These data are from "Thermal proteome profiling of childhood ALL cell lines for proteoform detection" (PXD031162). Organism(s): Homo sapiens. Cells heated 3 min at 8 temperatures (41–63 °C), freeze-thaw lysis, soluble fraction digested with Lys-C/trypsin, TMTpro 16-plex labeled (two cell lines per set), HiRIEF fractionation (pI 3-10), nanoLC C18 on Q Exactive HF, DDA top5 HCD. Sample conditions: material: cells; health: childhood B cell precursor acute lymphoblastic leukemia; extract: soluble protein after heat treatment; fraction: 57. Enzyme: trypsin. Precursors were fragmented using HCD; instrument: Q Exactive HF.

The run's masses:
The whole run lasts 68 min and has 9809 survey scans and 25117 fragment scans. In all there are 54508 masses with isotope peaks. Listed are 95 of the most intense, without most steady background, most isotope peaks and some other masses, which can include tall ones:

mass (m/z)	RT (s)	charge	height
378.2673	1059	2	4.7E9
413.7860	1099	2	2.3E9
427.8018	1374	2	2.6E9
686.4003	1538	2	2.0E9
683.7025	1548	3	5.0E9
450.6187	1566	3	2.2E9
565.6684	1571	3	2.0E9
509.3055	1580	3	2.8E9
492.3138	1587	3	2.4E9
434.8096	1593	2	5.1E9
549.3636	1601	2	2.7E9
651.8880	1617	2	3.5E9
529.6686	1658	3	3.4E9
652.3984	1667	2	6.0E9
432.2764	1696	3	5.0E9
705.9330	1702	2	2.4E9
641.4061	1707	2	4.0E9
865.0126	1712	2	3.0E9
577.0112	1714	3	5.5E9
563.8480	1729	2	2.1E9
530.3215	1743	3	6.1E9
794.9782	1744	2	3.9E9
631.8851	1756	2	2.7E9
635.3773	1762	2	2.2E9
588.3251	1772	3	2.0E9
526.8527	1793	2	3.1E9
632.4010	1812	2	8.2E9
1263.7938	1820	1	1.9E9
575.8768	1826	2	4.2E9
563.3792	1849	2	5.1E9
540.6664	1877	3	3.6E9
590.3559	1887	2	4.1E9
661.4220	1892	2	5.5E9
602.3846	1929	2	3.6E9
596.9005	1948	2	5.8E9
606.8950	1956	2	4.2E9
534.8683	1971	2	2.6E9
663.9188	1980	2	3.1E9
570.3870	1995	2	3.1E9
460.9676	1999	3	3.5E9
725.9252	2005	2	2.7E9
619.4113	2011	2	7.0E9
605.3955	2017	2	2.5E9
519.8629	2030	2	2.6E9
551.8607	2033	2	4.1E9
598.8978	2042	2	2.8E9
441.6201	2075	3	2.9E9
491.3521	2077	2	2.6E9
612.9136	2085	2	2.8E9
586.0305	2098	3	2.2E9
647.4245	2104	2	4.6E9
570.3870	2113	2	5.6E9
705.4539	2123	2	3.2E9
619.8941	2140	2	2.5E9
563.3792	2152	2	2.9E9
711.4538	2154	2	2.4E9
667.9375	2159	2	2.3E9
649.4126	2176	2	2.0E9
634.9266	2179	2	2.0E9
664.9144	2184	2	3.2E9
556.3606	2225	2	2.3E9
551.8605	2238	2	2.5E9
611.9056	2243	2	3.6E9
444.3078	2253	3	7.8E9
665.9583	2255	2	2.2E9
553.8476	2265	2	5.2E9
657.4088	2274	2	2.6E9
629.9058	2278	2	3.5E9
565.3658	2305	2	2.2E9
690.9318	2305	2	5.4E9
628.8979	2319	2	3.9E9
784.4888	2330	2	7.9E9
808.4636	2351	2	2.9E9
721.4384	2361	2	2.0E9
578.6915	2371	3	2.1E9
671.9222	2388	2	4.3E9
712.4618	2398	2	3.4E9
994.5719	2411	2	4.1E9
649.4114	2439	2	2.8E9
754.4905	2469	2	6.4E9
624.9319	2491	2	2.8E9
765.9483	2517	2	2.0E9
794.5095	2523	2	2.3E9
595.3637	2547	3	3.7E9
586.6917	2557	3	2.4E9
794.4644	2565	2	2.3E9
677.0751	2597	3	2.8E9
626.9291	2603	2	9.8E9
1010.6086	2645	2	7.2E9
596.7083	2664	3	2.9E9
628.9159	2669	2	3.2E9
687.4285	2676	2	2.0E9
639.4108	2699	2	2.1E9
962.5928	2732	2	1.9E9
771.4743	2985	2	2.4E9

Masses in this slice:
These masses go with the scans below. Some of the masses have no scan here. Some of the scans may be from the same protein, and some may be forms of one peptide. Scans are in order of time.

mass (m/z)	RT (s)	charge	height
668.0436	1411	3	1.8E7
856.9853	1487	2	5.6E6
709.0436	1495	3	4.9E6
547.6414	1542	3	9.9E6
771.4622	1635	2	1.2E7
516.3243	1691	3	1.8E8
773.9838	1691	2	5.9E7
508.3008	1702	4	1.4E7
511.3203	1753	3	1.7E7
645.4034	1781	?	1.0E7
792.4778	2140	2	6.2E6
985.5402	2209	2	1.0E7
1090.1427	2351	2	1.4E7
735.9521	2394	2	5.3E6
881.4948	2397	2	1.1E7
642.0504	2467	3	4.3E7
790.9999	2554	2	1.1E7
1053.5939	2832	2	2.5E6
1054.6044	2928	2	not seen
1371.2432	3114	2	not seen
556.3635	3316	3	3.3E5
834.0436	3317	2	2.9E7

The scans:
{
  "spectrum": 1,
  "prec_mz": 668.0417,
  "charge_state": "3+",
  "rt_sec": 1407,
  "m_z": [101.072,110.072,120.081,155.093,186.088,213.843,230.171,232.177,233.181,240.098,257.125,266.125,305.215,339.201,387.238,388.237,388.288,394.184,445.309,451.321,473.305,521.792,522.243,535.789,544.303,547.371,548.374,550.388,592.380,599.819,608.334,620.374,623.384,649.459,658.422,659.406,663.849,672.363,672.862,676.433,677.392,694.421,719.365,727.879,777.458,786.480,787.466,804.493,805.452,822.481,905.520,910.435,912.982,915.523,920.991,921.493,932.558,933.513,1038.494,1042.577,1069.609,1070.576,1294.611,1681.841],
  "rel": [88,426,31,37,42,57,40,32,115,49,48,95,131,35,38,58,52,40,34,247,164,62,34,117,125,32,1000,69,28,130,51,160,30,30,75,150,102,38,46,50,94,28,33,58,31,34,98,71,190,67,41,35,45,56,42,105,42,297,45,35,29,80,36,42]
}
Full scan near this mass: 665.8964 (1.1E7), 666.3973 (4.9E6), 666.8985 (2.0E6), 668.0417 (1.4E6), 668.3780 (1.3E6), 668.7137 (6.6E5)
Ions assigned: y1 +K(tmtpro) at 451.321 | y2 +P at 548.374 | y3 +Q at 676.433 | y4 +Q at 804.493 | y5 +Q at 932.558 | y6 +H at 1069.609 | b2 +(tmtpro)-PA at 473.305 | b3 +F at 620.374 | b4 +G at 677.392 | b5 +Q at 805.452 | b6 +Q at 933.513 | b7 +H at 1070.576 | b7++ at 535.789 | b8++ +Q at 599.819 | b9++ +Q at 663.849 | b10++ +Q at 727.879 | y3-H2O at 658.422 | y3-NH3 at 659.406 | y4-H2O at 786.480 | y4-NH3 at 787.466 | y5-NH3 at 915.523 | b10-NH3++ at 719.365 | a2 at 445.309 | a3 at 592.380 | a5 at 777.458 | a6 at 905.520 | a7 at 1042.577 | internal GQ at 186.088 | internal QQ at 257.125 | internal QH at 266.125 | internal QQH at 394.184 | internal QQHQ at 522.243 | immonium Q at 101.072 | immonium H at 110.072 | immonium F at 120.081 | cleaved tag at 305.215
Proposed sequence: (tmtpro)-PAFGQQHQQQPK(tmtpro)
Confidence in the match: confident
From: YLP motif-containing protein 1 (YLPM1, P49750)

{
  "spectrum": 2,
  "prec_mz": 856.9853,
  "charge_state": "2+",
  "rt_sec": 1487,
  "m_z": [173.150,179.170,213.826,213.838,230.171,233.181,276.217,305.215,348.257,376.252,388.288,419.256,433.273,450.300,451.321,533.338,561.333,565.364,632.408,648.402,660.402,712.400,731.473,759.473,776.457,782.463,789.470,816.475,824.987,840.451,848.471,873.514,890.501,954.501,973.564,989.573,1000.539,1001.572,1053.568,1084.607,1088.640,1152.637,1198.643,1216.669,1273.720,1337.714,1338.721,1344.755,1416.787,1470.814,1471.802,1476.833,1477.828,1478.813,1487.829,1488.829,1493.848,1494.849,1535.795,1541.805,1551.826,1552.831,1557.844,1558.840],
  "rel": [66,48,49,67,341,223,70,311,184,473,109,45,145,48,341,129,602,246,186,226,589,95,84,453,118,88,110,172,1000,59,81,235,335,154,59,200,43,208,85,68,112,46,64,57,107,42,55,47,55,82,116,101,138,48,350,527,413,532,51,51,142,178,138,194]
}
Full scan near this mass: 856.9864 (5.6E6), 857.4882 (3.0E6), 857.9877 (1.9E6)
Ions assigned: y1 +K(tmtpro) at 451.321 | y2 +N at 565.364 | y3 +M(ox) at 712.400 | y4 +Q at 840.451 | y5 +N at 954.501 | y6 +V at 1053.568 | y7 +V at 1152.637 | y9 +GQ at 1337.714 | b1 +(tmtpro)-A at 376.252 | b2 +G at 433.273 | b3 +Q at 561.333 | b4 +V at 660.402 | b5 +V at 759.473 | b6 +N at 873.514 | b7 +Q at 1001.572 | y3-CH4SO at 648.402 | y4-CH4SO at 776.457 | y5-CH4SO at 890.501 | y6-CH4SO at 989.573 | y7-CH4SO at 1088.640 | y9-CH4SO at 1273.720 | b8-CH4SO at 1084.607 | a1 at 348.257 | a3 at 533.338 | a4 at 632.408 | a5 at 731.473 | prec-CH4SO++ at 824.987 | prec-NH3++ at 848.471 | cleaved tag at 305.215 | y9 isotope at 1338.721
Proposed sequence: (tmtpro)-AGQVVNQM(ox)NK(tmtpro)
Confidence in the match: confident
From: BMP-2-inducible protein kinase (BMP2K, Q9NSY1)

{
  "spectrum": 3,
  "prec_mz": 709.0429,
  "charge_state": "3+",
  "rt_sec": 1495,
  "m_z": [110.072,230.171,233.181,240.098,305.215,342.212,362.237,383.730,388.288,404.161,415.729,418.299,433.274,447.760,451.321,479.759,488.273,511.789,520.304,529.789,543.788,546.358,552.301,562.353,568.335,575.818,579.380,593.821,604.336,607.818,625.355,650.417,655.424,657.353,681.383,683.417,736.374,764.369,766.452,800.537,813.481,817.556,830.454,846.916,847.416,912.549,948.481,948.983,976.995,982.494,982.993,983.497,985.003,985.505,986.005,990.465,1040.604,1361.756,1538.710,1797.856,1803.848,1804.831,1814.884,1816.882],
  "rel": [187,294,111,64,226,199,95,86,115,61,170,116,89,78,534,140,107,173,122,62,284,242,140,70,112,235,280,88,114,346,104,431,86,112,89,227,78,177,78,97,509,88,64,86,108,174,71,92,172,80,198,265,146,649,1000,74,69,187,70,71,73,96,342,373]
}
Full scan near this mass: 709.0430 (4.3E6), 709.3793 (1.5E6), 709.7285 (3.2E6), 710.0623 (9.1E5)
Ions assigned: y1 +K(tmtpro) at 451.321 | y4 +PLR at 817.556 | y7++ +C(cam)GT at 568.335 | y9 +PE at 1361.756 | y9++ at 681.383 | b1 +(tmtpro)-G at 362.237 | b2 +A at 433.274 | b4 +GN at 604.336 | b5 +C(cam) at 764.369 | b7 +PE at 990.465 | y4-NH3 at 800.537 | a5 at 736.374 | cleaved tag at 305.215
Proposed sequence: (tmtpro)-GAGNC(cam)PEC(cam)GTPLRK(tmtpro)
Confidence in the match: confident
From: CDK-activating kinase assembly factor MAT1 (MNAT1, P51948)

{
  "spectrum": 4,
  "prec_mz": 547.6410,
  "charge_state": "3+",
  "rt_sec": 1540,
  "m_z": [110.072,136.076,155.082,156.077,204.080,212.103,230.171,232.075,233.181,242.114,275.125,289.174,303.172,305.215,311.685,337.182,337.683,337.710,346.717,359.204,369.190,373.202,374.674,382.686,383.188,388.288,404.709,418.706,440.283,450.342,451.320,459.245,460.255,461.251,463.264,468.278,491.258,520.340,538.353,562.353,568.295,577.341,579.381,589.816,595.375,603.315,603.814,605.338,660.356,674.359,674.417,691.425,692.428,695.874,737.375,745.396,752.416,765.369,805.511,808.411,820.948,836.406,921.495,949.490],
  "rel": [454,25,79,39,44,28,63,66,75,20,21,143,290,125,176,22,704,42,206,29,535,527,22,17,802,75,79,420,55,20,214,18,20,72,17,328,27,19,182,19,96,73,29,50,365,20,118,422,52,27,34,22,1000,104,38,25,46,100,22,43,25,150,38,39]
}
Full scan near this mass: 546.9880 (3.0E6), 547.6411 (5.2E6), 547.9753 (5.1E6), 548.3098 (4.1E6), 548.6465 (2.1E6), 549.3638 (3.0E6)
Ions assigned: y1 +K(tmtpro) at 451.320 | y2 +S at 538.353 | y3 +G at 595.375 | y4 +P at 692.428 | y4++ at 346.717 | y5 +I at 805.511 | b1 +(tmtpro)-Y at 468.278 | b2 +H at 605.338 | b2++ at 303.172 | b3 +C(cam) at 765.369 | b3++ at 383.188 | b4 +A at 836.406 | b4++ at 418.706 | b5 +I at 949.490 | y2-H2O at 520.340 | y4-H2O at 674.417 | y4-H2O++ at 337.710 | a1 at 440.283 | a2 at 577.341 | a3 at 737.375 | a4 at 808.411 | a5 at 921.495 | internal PG at 155.082 | internal C(cam)A-CO at 204.080 | internal C(cam)A at 232.075 | internal PGS at 242.114 | immonium H at 110.072 | immonium Y at 136.076 | cleaved tag at 305.215
Proposed sequence: (tmtpro)-YHC(cam)AIPGSK(tmtpro)
Confidence in the match: confident
From: Intermembrane lipid transfer protein VPS13C (VPS13C, Q709C8)

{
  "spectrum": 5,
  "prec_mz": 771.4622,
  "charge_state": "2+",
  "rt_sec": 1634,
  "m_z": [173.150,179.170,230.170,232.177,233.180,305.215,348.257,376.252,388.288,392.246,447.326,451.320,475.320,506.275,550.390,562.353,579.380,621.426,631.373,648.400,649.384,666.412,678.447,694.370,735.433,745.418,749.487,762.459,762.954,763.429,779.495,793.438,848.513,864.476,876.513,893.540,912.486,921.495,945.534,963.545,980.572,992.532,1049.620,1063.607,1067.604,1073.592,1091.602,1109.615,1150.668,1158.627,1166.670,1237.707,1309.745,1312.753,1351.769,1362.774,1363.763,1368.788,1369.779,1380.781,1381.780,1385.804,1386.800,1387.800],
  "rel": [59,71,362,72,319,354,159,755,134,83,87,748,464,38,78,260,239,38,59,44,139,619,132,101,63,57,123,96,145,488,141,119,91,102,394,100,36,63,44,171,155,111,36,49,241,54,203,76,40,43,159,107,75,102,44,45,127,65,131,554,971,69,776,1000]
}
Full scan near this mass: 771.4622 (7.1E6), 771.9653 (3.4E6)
Ions assigned: y1 +K(tmtpro) at 451.320 | y2 +Q at 579.380 | y3 +S at 666.412 | y4 +I at 779.495 | y5 +N at 893.540 | y6 +S at 980.572 | y7 +S at 1067.604 | y8 +V at 1166.670 | b1 +(tmtpro)-A at 376.252 | b2 +V at 475.320 | b3 +S at 562.353 | b4 +S at 649.384 | b5 +N at 763.429 | b6 +I at 876.513 | b7 +S at 963.545 | b8 +Q at 1091.602 | y3-H2O at 648.400 | b4-H2O at 631.373 | b5-H2O at 745.418 | b7-H2O at 945.534 | b8-H2O at 1073.592 | a1 at 348.257 | a2 at 447.326 | a5 at 735.433 | a6 at 848.513 | a8 at 1063.607 | prec-H2O++ at 762.459 | prec-NH3++ at 762.954 | cleaved tag at 305.215
Proposed sequence: (tmtpro)-AVSSNISQK(tmtpro)
Confidence in the match: confident
From: Intermembrane lipid transfer protein VPS13C (VPS13C, Q709C8)

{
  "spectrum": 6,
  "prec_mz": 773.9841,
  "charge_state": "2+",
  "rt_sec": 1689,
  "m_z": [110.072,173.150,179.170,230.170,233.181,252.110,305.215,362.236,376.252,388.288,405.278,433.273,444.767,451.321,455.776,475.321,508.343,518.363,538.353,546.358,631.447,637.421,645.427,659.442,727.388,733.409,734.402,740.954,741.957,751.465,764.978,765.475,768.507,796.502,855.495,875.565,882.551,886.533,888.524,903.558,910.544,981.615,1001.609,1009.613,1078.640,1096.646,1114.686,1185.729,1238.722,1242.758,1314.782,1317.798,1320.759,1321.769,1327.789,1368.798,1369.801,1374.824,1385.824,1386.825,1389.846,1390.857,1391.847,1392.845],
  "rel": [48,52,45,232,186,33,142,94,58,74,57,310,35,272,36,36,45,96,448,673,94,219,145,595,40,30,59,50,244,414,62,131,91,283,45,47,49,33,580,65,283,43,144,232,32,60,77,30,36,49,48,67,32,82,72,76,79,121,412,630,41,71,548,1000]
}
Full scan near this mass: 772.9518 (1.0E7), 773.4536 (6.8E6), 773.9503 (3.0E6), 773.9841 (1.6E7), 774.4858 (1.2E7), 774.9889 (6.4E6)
Ions assigned: y1 +K(tmtpro) at 451.321 | y2 +S at 538.353 | y3 +V at 637.421 | y4 +N at 751.465 | y5 +H at 888.524 | y5++ at 444.767 | y6 +I at 1001.609 | y7 +L at 1114.686 | y8 +A at 1185.729 | b1 +(tmtpro)-G at 362.236 | b2 +A at 433.273 | b3 +L at 546.358 | b4 +I at 659.442 | b5 +H at 796.502 | b6 +N at 910.544 | b6++ at 455.776 | b7 +V at 1009.613 | b8 +S at 1096.646 | b8-H2O at 1078.640 | a2 at 405.278 | a3 at 518.363 | a4 at 631.447 | a5 at 768.507 | a6 at 882.551 | a7 at 981.615 | prec-H2O++ at 764.978 | prec-NH3++ at 765.475 | internal HN at 252.110 | immonium H at 110.072 | cleaved tag at 305.215
Proposed sequence: (tmtpro)-GALIHNVSK(tmtpro)
Confidence in the match: confident
From: 1-phosphatidylinositol 4,5-bisphosphate phosphodiesterase gamma-2 (PLCG2, P16885)

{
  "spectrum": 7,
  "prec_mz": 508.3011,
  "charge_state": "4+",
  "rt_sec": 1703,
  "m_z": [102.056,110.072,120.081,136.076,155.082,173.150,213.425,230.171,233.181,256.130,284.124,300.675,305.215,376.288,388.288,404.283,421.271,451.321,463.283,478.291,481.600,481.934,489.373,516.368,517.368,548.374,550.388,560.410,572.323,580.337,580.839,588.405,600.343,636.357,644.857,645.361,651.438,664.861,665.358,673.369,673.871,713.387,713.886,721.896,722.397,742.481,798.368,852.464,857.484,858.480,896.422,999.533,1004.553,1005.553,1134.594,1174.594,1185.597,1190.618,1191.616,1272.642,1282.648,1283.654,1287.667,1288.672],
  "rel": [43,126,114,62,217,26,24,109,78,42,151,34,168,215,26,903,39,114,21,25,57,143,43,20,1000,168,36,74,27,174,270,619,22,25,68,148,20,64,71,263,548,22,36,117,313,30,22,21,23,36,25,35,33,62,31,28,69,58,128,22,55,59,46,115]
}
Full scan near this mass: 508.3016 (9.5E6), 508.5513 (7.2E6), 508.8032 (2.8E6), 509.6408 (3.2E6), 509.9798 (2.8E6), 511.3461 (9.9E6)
Ions assigned: y1 +K(tmtpro) at 451.321 | y2 +P at 548.374 | y4++ +HR at 421.271 | y5++ +N at 478.291 | y7++ +FG at 580.337 | y8++ +E at 644.857 | y9++ +G at 673.369 | y10++ +P at 721.896 | y10+++ at 481.600 | b1 +(tmtpro)-V at 404.283 | b2 +L at 517.368 | b3 +A at 588.405 | b5 +PG at 742.481 | y9-NH3++ at 664.861 | y10-NH3++ at 713.387 | a1 at 376.288 | a2 at 489.373 | a3 at 560.410 | internal PG at 155.082 | internal PGE at 284.124 | immonium E at 102.056 | immonium H at 110.072 | immonium F at 120.081 | cleaved tag at 305.215 | y9-NH3++ isotope at 665.358 | y10-NH3++ isotope at 713.886
Proposed sequence: (tmtpro)-VLAPGEFGNHRPK(tmtpro)
Confidence in the match: confident
From: BMP-2-inducible protein kinase (BMP2K, Q9NSY1)

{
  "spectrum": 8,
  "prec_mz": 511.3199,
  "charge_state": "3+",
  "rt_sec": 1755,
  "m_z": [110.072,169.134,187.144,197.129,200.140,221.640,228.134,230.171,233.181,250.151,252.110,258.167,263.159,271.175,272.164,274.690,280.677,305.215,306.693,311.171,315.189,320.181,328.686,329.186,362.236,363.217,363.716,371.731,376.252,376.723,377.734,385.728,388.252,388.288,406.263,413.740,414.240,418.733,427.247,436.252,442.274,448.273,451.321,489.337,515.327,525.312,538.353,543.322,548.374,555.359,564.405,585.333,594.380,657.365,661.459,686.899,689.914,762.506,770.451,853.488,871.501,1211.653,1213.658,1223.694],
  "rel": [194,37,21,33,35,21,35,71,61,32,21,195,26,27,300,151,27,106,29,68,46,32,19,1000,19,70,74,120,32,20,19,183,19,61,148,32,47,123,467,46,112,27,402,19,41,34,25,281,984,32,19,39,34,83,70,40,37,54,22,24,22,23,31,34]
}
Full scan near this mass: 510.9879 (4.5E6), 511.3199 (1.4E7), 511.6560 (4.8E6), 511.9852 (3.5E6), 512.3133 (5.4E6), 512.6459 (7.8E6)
Ions assigned: y1 +K(tmtpro) at 451.321 | y2 +P at 548.374 | y2++ at 274.690 | y3 +L at 661.459 | y4 +T at 762.506 | b1 +(tmtpro)-T at 406.263 | b2 +H at 543.322 | b2++ at 272.164 | b3 +N at 657.365 | b3++ at 329.186 | b4 +L at 770.451 | b4++ at 385.728 | b5 +T at 871.501 | b5++ at 436.252 | b2-H2O at 525.312 | b2-H2O++ at 263.159 | b3-H2O++ at 320.181 | b4-H2O++ at 376.723 | b5-H2O at 853.488 | b5-H2O++ at 427.247 | a2 at 515.327 | internal NL-CO at 200.140 | internal NL at 228.134 | internal HN at 252.110 | immonium H at 110.072 | cleaved tag at 305.215
Proposed sequence: (tmtpro)-THNLTLPK(tmtpro)
Confidence in the match: confident
From: Intermembrane lipid transfer protein VPS13C (VPS13C, Q709C8)

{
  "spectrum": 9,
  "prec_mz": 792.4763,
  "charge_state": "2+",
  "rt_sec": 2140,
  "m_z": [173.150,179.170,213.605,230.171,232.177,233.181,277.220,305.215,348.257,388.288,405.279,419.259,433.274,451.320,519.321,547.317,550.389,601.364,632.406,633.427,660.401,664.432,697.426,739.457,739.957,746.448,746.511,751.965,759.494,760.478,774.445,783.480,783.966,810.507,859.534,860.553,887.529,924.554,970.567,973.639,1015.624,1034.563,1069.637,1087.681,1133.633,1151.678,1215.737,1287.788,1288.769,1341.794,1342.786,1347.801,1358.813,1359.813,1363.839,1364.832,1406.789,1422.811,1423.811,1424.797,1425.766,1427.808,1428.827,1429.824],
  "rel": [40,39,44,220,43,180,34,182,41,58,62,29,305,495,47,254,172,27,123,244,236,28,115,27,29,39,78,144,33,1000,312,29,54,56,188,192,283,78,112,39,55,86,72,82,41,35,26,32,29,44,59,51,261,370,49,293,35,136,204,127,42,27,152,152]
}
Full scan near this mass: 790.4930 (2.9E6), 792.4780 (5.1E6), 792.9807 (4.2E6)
Ions assigned: y1 +K(tmtpro) at 451.320 | y2 +V at 550.389 | y3 +M(ox) at 697.426 | y4 +I at 810.507 | y5 +N at 924.554 | y6++ +I at 519.321 | y7 +N at 1151.678 | b1 +(tmtpro)-Q at 433.274 | b2 +N at 547.317 | b3 +I at 660.401 | b4 +N at 774.445 | b5 +I at 887.529 | b6 +M(ox) at 1034.563 | b7 +V at 1133.633 | y3-CH4SO at 633.427 | y4-CH4SO at 746.511 | y5-CH4SO at 860.553 | y6-CH4SO at 973.639 | y7-CH4SO at 1087.681 | b6-CH4SO at 970.567 | b7-CH4SO at 1069.637 | a1 at 405.279 | a3 at 632.406 | a4 at 746.448 | a5 at 859.534 | prec-CH4SO++ at 760.478 | prec-NH3++ at 783.966 | cleaved tag at 305.215
Proposed sequence: (tmtpro)-QNINIM(ox)VK(tmtpro)
Confidence in the match: confident
From: Intermembrane lipid transfer protein VPS13C (VPS13C, Q709C8)

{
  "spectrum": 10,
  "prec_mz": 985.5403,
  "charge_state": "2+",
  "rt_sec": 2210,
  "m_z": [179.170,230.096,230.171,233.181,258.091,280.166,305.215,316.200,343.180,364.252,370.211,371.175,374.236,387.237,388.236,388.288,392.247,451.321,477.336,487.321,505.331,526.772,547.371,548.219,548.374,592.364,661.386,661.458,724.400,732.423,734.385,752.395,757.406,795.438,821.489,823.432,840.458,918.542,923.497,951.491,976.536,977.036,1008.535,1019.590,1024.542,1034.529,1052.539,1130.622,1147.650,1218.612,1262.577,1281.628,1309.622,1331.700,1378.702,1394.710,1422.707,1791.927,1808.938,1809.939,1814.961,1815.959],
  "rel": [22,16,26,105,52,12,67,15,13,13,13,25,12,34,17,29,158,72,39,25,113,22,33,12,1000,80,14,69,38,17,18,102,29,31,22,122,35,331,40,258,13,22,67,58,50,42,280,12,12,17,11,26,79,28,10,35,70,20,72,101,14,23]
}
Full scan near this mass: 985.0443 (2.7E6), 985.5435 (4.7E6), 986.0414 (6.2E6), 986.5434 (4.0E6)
Ions assigned: y1 +K(tmtpro) at 451.321 | y2 +P at 548.374 | y3 +I at 661.458 | y4 +C(cam) at 821.489 | y5 +P at 918.542 | y6 +T at 1019.590 | y7 +Q at 1147.650 | b1 +(tmtpro)-S at 392.247 | b2 +I at 505.331 | b3 +S at 592.364 | b4 +C(cam) at 752.395 | b5 +A at 823.432 | b6 +Q at 951.491 | b7 +T at 1052.539 | b9 +PC(cam) at 1309.622 | b10 +I at 1422.707 | y7-NH3 at 1130.622 | b2-H2O at 487.321 | b4-H2O at 734.385 | b7-H2O at 1034.529 | a1 at 364.252 | a2 at 477.336 | a4 at 724.400 | a5 at 795.438 | a6 at 923.497 | a7 at 1024.542 | a9 at 1281.628 | a10 at 1394.710 | prec-H2O++ at 976.536 | prec-NH3++ at 977.036 | internal PC(cam)-CO at 230.096 | internal PC(cam) at 258.091 | internal PC(cam)I at 371.175 | cleaved tag at 305.215
Proposed sequence: (tmtpro)-SISC(cam)AQTPC(cam)IPK(tmtpro)
Confidence in the match: confident
From: Pro-interleukin-16 (IL16, Q14005)

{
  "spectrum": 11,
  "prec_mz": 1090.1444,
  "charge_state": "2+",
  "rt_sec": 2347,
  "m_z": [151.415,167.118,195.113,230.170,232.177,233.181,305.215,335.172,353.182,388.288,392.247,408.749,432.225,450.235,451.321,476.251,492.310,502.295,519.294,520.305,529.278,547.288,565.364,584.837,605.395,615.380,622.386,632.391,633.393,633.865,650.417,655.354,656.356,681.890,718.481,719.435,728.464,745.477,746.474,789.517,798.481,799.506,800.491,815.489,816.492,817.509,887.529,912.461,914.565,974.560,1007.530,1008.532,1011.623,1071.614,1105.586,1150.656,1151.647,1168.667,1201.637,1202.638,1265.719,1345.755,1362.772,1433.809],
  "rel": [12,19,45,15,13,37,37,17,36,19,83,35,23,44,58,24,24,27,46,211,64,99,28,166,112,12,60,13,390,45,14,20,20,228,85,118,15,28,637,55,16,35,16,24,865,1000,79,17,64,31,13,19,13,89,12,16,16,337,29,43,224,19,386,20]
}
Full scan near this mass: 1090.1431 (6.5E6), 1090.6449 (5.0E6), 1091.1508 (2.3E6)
Ions assigned: y1 +K(tmtpro) at 451.321 | y2 +N at 565.364 | y3 +G at 622.386 | y4 +P at 719.435 | y5 +P at 816.492 | y6 +A at 887.529 | y7 +S at 974.560 | y8 +P at 1071.614 | y9 +P at 1168.667 | y9++ at 584.837 | y10 +P at 1265.719 | y11 +P at 1362.772 | y11++ at 681.890 | y12 +A at 1433.809 | b1 +(tmtpro)-S at 392.247 | b2 +Q at 520.305 | b3 +L at 633.393 | b4 +L at 746.474 | b5 +A at 817.509 | b6 +P at 914.565 | b7 +P at 1011.623 | y9-H2O at 1150.656 | y9-NH3 at 1151.647 | b2-H2O at 502.295 | b3-H2O at 615.380 | b4-H2O at 728.464 | b5-H2O at 799.506 | b5-NH3 at 800.491 | a2 at 492.310 | a3 at 605.395 | a4 at 718.481 | a5 at 789.517 | internal PP-CO at 167.118 | internal PP at 195.113 | internal PPSA at 353.182 | internal PPPSA at 450.235 | internal PPPPS at 476.251 | internal PPPPSA at 547.288 | cleaved tag at 305.215
Proposed sequence: (tmtpro)-SQLLAPPPPSAPPGNK(tmtpro)
Confidence in the match: confident
From: YLP motif-containing protein 1 (YLPM1, P49750)

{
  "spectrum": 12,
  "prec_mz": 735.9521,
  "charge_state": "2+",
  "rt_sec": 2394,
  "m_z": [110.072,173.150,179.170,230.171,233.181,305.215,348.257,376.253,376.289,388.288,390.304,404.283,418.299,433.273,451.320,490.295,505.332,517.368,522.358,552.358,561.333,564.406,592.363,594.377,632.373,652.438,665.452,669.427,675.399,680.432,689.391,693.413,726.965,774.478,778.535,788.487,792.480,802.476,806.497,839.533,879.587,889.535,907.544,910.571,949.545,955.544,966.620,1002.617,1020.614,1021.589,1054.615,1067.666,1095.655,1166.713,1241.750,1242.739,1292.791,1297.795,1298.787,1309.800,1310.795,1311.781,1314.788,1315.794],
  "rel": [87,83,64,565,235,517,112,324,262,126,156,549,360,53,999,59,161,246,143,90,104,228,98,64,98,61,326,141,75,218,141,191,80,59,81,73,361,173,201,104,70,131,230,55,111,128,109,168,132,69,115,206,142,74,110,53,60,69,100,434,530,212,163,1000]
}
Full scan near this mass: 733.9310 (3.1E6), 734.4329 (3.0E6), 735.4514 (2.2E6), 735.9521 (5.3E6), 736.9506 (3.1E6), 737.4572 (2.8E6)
Ions assigned: y1 +K(tmtpro) at 451.320 | y2 +A at 522.358 | y3 +F at 669.427 | y5 +GL at 839.533 | y6 +A at 910.571 | y9 +GGA at 1095.655 | b1 +(tmtpro)-A at 376.253 | b2 +G at 433.273 | b3 +G at 490.295 | b4 +A at 561.333 | b5 +A at 632.373 | b6 +G at 689.391 | b7 +L at 802.476 | b8 +F at 949.545 | y2-NH3 at 505.332 | a1 at 348.257 | a7 at 774.478 | cleaved tag at 305.215
Proposed sequence: (tmtpro)-AGGAAGLFAK(tmtpro)
Confidence in the match: confident
From: Bridging integrator 2 (BIN2, Q9UBW5)
Probably mixed in: (tmtpro)-VTSTLTIK(tmtpro) (2+), giving y2 at 564.406 | b3 at 592.363 | y3 at 665.452 | b4 at 693.413 | y4 at 778.535 | b5 at 806.497 | y5 at 879.587 | b6 at 907.544 | y6 at 966.620 | y7 at 1067.666

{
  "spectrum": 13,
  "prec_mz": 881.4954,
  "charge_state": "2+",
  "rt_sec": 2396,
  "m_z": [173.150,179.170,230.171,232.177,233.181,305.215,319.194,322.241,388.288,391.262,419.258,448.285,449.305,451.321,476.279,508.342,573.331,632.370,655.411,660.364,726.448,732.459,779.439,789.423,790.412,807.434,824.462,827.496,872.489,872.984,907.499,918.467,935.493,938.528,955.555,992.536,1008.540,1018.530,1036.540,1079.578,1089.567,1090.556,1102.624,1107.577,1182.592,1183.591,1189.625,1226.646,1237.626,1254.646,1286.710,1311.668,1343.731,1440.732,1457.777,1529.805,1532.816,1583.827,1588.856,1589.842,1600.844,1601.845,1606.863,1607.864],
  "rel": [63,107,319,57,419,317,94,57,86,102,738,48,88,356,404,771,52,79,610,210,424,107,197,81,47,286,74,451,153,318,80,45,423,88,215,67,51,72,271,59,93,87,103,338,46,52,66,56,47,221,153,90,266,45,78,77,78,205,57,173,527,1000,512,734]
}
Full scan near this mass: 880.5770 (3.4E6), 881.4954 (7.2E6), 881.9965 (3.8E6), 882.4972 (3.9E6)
Ions assigned: y1 +K(tmtpro) at 451.321 | y2 +G at 508.342 | y3 +F at 655.411 | y4 +A at 726.448 | y5 +T at 827.496 | y6 +Q at 955.555 | y7 +F at 1102.624 | y9 +PS at 1286.710 | y10 +G at 1343.731 | b1 +(tmtpro)-N at 419.258 | b2 +G at 476.279 | b3 +P at 573.331 | b4 +S at 660.364 | b5 +F at 807.434 | b6 +Q at 935.493 | b7 +T at 1036.540 | b8 +A at 1107.577 | b9 +F at 1254.646 | b10 +G at 1311.668 | y6-NH3 at 938.528 | b5-H2O at 789.423 | b5-NH3 at 790.412 | b6-NH3 at 918.467 | b7-H2O at 1018.530 | b8-H2O at 1089.567 | b8-NH3 at 1090.556 | b9-NH3 at 1237.626 | a1 at 391.262 | a2 at 448.285 | a4 at 632.370 | a5 at 779.439 | a6 at 907.499 | a7 at 1008.540 | a8 at 1079.578 | a9 at 1226.646 | prec-H2O++ at 872.489 | prec-NH3++ at 872.984 | cleaved tag at 305.215
Proposed sequence: (tmtpro)-NGPSFQTAFGK(tmtpro)
Confidence in the match: confident
From: Intermembrane lipid transfer protein VPS13C (VPS13C, Q709C8)

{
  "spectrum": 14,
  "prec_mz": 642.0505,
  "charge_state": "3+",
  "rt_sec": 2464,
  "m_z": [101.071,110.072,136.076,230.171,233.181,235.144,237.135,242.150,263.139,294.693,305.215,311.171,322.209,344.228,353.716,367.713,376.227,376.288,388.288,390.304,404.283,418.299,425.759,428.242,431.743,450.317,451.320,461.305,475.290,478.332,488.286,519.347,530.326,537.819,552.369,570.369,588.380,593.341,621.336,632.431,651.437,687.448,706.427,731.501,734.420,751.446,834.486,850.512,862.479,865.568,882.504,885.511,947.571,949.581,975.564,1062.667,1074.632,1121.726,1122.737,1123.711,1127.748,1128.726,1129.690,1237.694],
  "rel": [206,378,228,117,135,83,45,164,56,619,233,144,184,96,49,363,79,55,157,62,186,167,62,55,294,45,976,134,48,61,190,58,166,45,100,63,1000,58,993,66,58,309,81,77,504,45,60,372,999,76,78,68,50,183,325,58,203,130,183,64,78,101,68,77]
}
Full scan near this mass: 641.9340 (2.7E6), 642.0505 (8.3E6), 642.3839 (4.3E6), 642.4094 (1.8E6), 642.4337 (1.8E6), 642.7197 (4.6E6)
Ions assigned: y1 +K(tmtpro) at 451.320 | y2 +H at 588.380 | y2++ at 294.693 | y3 +V at 687.448 | y3++ at 344.228 | y4 +Y at 850.512 | y4++ at 425.759 | y5 +V at 949.581 | y5++ at 475.290 | y6 +I at 1062.667 | b1 +(tmtpro)-V at 404.283 | b2 +G at 461.305 | b3 +C(cam) at 621.336 | b4 +I at 734.420 | b5 +Q at 862.479 | b6 +I at 975.564 | b7 +V at 1074.632 | b8 +Y at 1237.694 | y2-H2O at 570.369 | a1 at 376.288 | a3 at 593.341 | a4 at 706.427 | a5 at 834.486 | a6 at 947.571 | internal VY-CO at 235.144 | internal VH at 237.135 | internal IQ at 242.150 | internal VY at 263.139 | internal IVY at 376.227 | immonium Q at 101.071 | immonium H at 110.072 | immonium Y at 136.076 | cleaved tag at 305.215
Proposed sequence: (tmtpro)-VGC(cam)IQIVYVHK(tmtpro)
Confidence in the match: confident
From: Intermembrane lipid transfer protein VPS13C (VPS13C, Q709C8)

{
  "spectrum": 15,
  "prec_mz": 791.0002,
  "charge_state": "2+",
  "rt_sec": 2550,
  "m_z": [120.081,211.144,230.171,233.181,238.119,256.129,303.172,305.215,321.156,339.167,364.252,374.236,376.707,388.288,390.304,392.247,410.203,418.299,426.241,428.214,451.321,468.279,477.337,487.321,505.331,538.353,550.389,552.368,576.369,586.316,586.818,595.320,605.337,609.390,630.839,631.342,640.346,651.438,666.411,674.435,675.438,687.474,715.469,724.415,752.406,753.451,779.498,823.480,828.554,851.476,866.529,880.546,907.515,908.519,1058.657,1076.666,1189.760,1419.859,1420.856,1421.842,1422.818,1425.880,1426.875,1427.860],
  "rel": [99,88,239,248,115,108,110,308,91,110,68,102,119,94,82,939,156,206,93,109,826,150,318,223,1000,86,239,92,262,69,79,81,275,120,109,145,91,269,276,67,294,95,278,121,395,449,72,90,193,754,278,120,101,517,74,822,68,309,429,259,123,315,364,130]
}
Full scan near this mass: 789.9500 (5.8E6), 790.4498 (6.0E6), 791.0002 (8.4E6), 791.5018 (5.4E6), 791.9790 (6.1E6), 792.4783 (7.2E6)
Ions assigned: y1 +K(tmtpro) at 451.321 | y2 +T at 552.368 | y3 +G at 609.390 | y4 +G at 666.411 | y5 +S at 753.451 | y6 +I at 866.529 | y8 +PI at 1076.666 | y9 +I at 1189.760 | b1 +(tmtpro)-S at 392.247 | b2 +I at 505.331 | b4 +PI at 715.469 | b5 +I at 828.554 | y8-H2O at 1058.657 | b2-H2O at 487.321 | a1 at 364.252 | a2 at 477.337 | a4 at 687.474 | internal IP at 211.144 | internal PIISG at 468.279 | cleaved tag at 305.215
Proposed sequence: (tmtpro)-SIPIISGGTK(tmtpro)
Confidence in the match: confident
From: Intermembrane lipid transfer protein VPS13C (VPS13C, Q709C8)

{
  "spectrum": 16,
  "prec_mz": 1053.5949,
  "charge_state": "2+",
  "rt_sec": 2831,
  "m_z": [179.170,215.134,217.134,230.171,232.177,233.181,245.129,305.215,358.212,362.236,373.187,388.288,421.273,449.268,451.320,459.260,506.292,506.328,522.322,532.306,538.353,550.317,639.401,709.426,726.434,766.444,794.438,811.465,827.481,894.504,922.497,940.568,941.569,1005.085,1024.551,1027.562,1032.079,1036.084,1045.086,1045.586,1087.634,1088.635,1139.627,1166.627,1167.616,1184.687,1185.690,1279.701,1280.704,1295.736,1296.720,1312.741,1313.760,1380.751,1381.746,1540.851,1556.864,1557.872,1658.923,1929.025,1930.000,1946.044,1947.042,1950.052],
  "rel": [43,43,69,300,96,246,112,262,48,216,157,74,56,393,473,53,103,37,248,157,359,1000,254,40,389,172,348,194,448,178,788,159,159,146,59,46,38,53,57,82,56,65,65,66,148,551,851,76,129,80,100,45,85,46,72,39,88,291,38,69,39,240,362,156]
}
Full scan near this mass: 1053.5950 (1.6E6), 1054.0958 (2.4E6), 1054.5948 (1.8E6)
Ions assigned: y1 +K(tmtpro) at 451.320 | y2 +S at 538.353 | y3 +T at 639.401 | y4 +S at 726.434 | y5 +T at 827.481 | y6 +L at 940.568 | y7 +F at 1087.634 | y8 +P at 1184.687 | y9 +Q at 1312.741 | y11 +PF at 1556.864 | b1 +(tmtpro)-G at 362.236 | b2 +S at 449.268 | b3 +T at 550.317 | b5 +PF at 794.438 | b6 +Q at 922.497 | b8 +PF at 1166.627 | b9 +L at 1279.701 | b10 +T at 1380.751 | b3-H2O at 532.306 | a2 at 421.273 | a3 at 522.322 | a5 at 766.444 | a6 at 894.504 | prec-NH3++ at 1045.086 | internal PF-CO at 217.134 | internal PF at 245.129 | internal PFL at 358.212 | internal PFQ at 373.187 | internal PFLT at 459.260 | cleaved tag at 305.215 | y6 isotope at 941.569 | prec-NH3++ isotope at 1045.586 | y7 isotope at 1088.635 | b10 isotope at 1381.746
Proposed sequence: (tmtpro)-GSTPFQPFLTSTSK(tmtpro)
Confidence in the match: confident
From: BMP-2-inducible protein kinase (BMP2K, Q9NSY1)

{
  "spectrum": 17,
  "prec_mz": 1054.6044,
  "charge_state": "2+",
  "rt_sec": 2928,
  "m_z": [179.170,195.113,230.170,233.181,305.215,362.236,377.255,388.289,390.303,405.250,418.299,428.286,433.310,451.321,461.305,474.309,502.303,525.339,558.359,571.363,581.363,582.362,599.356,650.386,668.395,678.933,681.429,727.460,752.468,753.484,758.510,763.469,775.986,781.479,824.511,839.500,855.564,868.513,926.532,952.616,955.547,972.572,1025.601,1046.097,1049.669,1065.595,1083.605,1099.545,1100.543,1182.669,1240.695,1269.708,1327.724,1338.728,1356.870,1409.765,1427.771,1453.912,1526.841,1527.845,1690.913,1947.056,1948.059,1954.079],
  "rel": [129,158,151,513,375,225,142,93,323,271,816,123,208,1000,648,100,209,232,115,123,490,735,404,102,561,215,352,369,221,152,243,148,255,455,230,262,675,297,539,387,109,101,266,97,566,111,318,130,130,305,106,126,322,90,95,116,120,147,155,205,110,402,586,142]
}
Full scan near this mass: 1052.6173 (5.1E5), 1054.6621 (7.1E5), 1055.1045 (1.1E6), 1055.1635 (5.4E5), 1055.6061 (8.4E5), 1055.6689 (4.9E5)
Ions assigned: y1 +K(tmtpro) at 451.321 | y2 +M at 582.362 | y3 +V at 681.429 | y4 +A at 752.468 | y5 +S at 839.500 | y6 +S at 926.532 | y7 +V at 1025.601 | y9 +SQ at 1240.695 | y10 +S at 1327.724 | y12 +SI at 1527.845 | y13 +Y at 1690.913 | b1 +(tmtpro)-L at 418.299 | b2 +Y at 581.363 | b3 +S at 668.395 | b4 +I at 781.479 | b5 +S at 868.513 | b6 +S at 955.547 | b7 +Q at 1083.605 | b8 +V at 1182.669 | b9 +S at 1269.708 | b11 +SA at 1427.771 | b12 +V at 1526.841 | y1-H2O at 433.310 | b3-H2O at 650.386 | b4-H2O at 763.469 | b7-H2O at 1065.595 | b10-H2O at 1338.728 | b11-H2O at 1409.765 | a1 at 390.303 | a4 at 753.484 | prec-NH3++ at 1046.097 | cleaved tag at 305.215
Proposed sequence: (tmtpro)-LYSISSQVSSAVMK(tmtpro)
Confidence in the match: confident
From: Pro-interleukin-16 (IL16, Q14005)

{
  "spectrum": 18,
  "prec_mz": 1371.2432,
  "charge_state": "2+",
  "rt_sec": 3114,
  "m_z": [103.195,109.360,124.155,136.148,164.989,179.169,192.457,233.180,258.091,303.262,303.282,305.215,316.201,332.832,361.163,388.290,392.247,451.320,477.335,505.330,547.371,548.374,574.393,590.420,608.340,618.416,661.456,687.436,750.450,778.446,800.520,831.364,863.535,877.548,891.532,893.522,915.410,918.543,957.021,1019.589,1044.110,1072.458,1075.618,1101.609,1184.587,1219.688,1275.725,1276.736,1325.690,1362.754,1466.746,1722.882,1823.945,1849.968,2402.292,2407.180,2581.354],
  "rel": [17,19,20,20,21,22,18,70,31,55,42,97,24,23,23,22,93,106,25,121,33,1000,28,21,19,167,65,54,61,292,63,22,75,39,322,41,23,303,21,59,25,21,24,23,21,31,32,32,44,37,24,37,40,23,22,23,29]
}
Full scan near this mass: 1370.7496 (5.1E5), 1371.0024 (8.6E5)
Ions assigned: y1 +K(tmtpro) at 451.320 | y2 +P at 548.374 | y3 +I at 661.456 | y5 +PC(cam) at 918.543 | y6 +T at 1019.589 | b1 +(tmtpro)-S at 392.247 | b2 +L at 505.330 | b3 +L at 618.416 | b4 +C(cam) at 778.446 | b5 +L at 891.532 | b7 +PS at 1075.618 | b9 +SI at 1275.725 | b10 +S at 1362.754 | a2 at 477.335 | a3 at 590.420 | a4 at 750.450 | a5 at 863.535 | internal PC(cam) at 258.091 | cleaved tag at 305.215 | b9 isotope at 1276.736
Proposed sequence: (tmtpro)-SLLC(cam)LPSSISC(cam)AQTPC(cam)IPK(tmtpro) isolated at M+1
Confidence in the match: possible
Lower-ranked matches: (tmtpro)-SLLC(cam)LPSSISC(cam)AQ(deam)TPC(cam)IPK(tmtpro), possible
From: Pro-interleukin-16 (IL16, Q14005)

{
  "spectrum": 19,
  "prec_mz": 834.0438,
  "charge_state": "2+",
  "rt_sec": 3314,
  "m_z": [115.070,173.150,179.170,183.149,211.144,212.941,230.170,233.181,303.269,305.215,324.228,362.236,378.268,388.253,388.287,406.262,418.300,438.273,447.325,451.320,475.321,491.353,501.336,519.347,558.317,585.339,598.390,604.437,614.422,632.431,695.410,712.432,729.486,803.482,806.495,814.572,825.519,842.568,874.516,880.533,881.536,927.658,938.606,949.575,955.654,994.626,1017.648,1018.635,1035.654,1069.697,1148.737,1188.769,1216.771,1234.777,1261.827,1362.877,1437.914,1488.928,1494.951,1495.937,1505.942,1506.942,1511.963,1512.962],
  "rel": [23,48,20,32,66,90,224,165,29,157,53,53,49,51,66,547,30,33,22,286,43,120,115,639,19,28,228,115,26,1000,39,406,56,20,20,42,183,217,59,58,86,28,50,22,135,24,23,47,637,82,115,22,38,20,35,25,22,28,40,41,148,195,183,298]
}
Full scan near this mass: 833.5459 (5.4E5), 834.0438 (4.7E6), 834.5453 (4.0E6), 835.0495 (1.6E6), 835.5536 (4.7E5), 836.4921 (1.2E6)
Ions assigned: y1 +K(tmtpro) at 451.320 | y2 +F at 598.390 | y3 +N at 712.432 | y4 +I at 825.519 | y5 +L at 938.606 | y6 +P at 1035.654 | y7 +L at 1148.737 | y8 +I at 1261.827 | b1 +(tmtpro)-T at 406.262 | b2 +I at 519.347 | b3 +L at 632.431 | b4 +P at 729.486 | b5 +L at 842.568 | b6 +I at 955.654 | b7 +N at 1069.697 | b8 +F at 1216.771 | y3-NH3 at 695.410 | y6-NH3 at 1018.635 | b2-H2O at 501.336 | b3-H2O at 614.422 | a1 at 378.268 | a2 at 491.353 | a3 at 604.437 | a5 at 814.572 | a6 at 927.658 | a8 at 1188.769 | internal LP-CO at 183.149 | internal LP at 211.144 | internal ILP at 324.228 | internal PLIN at 438.273 | internal PLINF at 585.339 | cleaved tag at 305.215
Proposed sequence: (tmtpro)-TILPLINFK(tmtpro)
Confidence in the match: confident
From: 1-phosphatidylinositol 4,5-bisphosphate phosphodiesterase gamma-2 (PLCG2, P16885)

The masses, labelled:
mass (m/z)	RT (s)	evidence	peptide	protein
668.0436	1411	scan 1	(tmtpro)-PAFGQQHQQQPK(tmtpro)	YLPM1
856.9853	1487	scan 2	(tmtpro)-AGQVVNQM(ox)NK(tmtpro)	BMP2K
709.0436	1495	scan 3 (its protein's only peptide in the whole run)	(tmtpro)-GAGNC(cam)PEC(cam)GTPLRK(tmtpro)	MNAT1 (rests on one peptide)
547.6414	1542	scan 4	(tmtpro)-YHC(cam)AIPGSK(tmtpro)	VPS13C
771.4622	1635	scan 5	(tmtpro)-AVSSNISQK(tmtpro)	VPS13C
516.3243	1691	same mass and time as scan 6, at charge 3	(tmtpro)-GALIHNVSK(tmtpro)	PLCG2
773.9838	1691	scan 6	(tmtpro)-GALIHNVSK(tmtpro)	PLCG2
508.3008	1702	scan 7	(tmtpro)-VLAPGEFGNHRPK(tmtpro)	BMP2K
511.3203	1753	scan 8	(tmtpro)-THNLTLPK(tmtpro)	VPS13C
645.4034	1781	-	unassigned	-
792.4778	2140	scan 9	(tmtpro)-QNINIM(ox)VK(tmtpro)	VPS13C
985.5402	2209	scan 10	(tmtpro)-SISC(cam)AQTPC(cam)IPK(tmtpro)	IL16
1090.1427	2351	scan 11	(tmtpro)-SQLLAPPPPSAPPGNK(tmtpro)	YLPM1
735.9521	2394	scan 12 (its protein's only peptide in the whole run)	(tmtpro)-AGGAAGLFAK(tmtpro)	BIN2 (rests on one peptide)
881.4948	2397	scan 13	(tmtpro)-NGPSFQTAFGK(tmtpro)	VPS13C
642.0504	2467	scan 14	(tmtpro)-VGC(cam)IQIVYVHK(tmtpro)	VPS13C
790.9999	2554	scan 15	(tmtpro)-SIPIISGGTK(tmtpro)	VPS13C
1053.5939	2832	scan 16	(tmtpro)-GSTPFQPFLTSTSK(tmtpro)	BMP2K
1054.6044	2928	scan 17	(tmtpro)-LYSISSQVSSAVMK(tmtpro)	IL16
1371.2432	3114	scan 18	(tmtpro)-SLLC(cam)LPSSISC(cam)AQTPC(cam)IPK(tmtpro) isolated at M+1 (uncertain)	IL16
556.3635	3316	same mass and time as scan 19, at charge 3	(tmtpro)-TILPLINFK(tmtpro)	PLCG2
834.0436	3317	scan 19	(tmtpro)-TILPLINFK(tmtpro)	PLCG2

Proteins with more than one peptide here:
- Scans 1 and 11: 2 peptides of YLP motif-containing protein 1 (YLPM1, P49750). These scans cover residues 242-257 and 842-853 of its 2146 residues.
- Scans 2, 7 and 16: 3 peptides of BMP-2-inducible protein kinase (BMP2K, Q9NSY1). These scans cover residues 135-144, 398-410 and 933-946 of its 1161 residues.
- Scans 4, 5, 8, 9, 13, 14 and 15: 7 peptides of Intermembrane lipid transfer protein VPS13C (VPS13C, Q709C8). These scans cover residues 518-525, 849-858, 1001-1011, 1586-1594, 1700-1710, 2191-2198 and 3634-3642 of its 3753 residues.
- Scans 6 and 19: 2 peptides of 1-phosphatidylinositol 4,5-bisphosphate phosphodiesterase gamma-2 (PLCG2, P16885). These scans cover residues 168-176 and 793-801 of its 1265 residues.
- Scans 10, 17 and 18: 3 peptides of Pro-interleukin-16 (IL16, Q14005). These scans cover residues 987-1019 of its 1332 residues.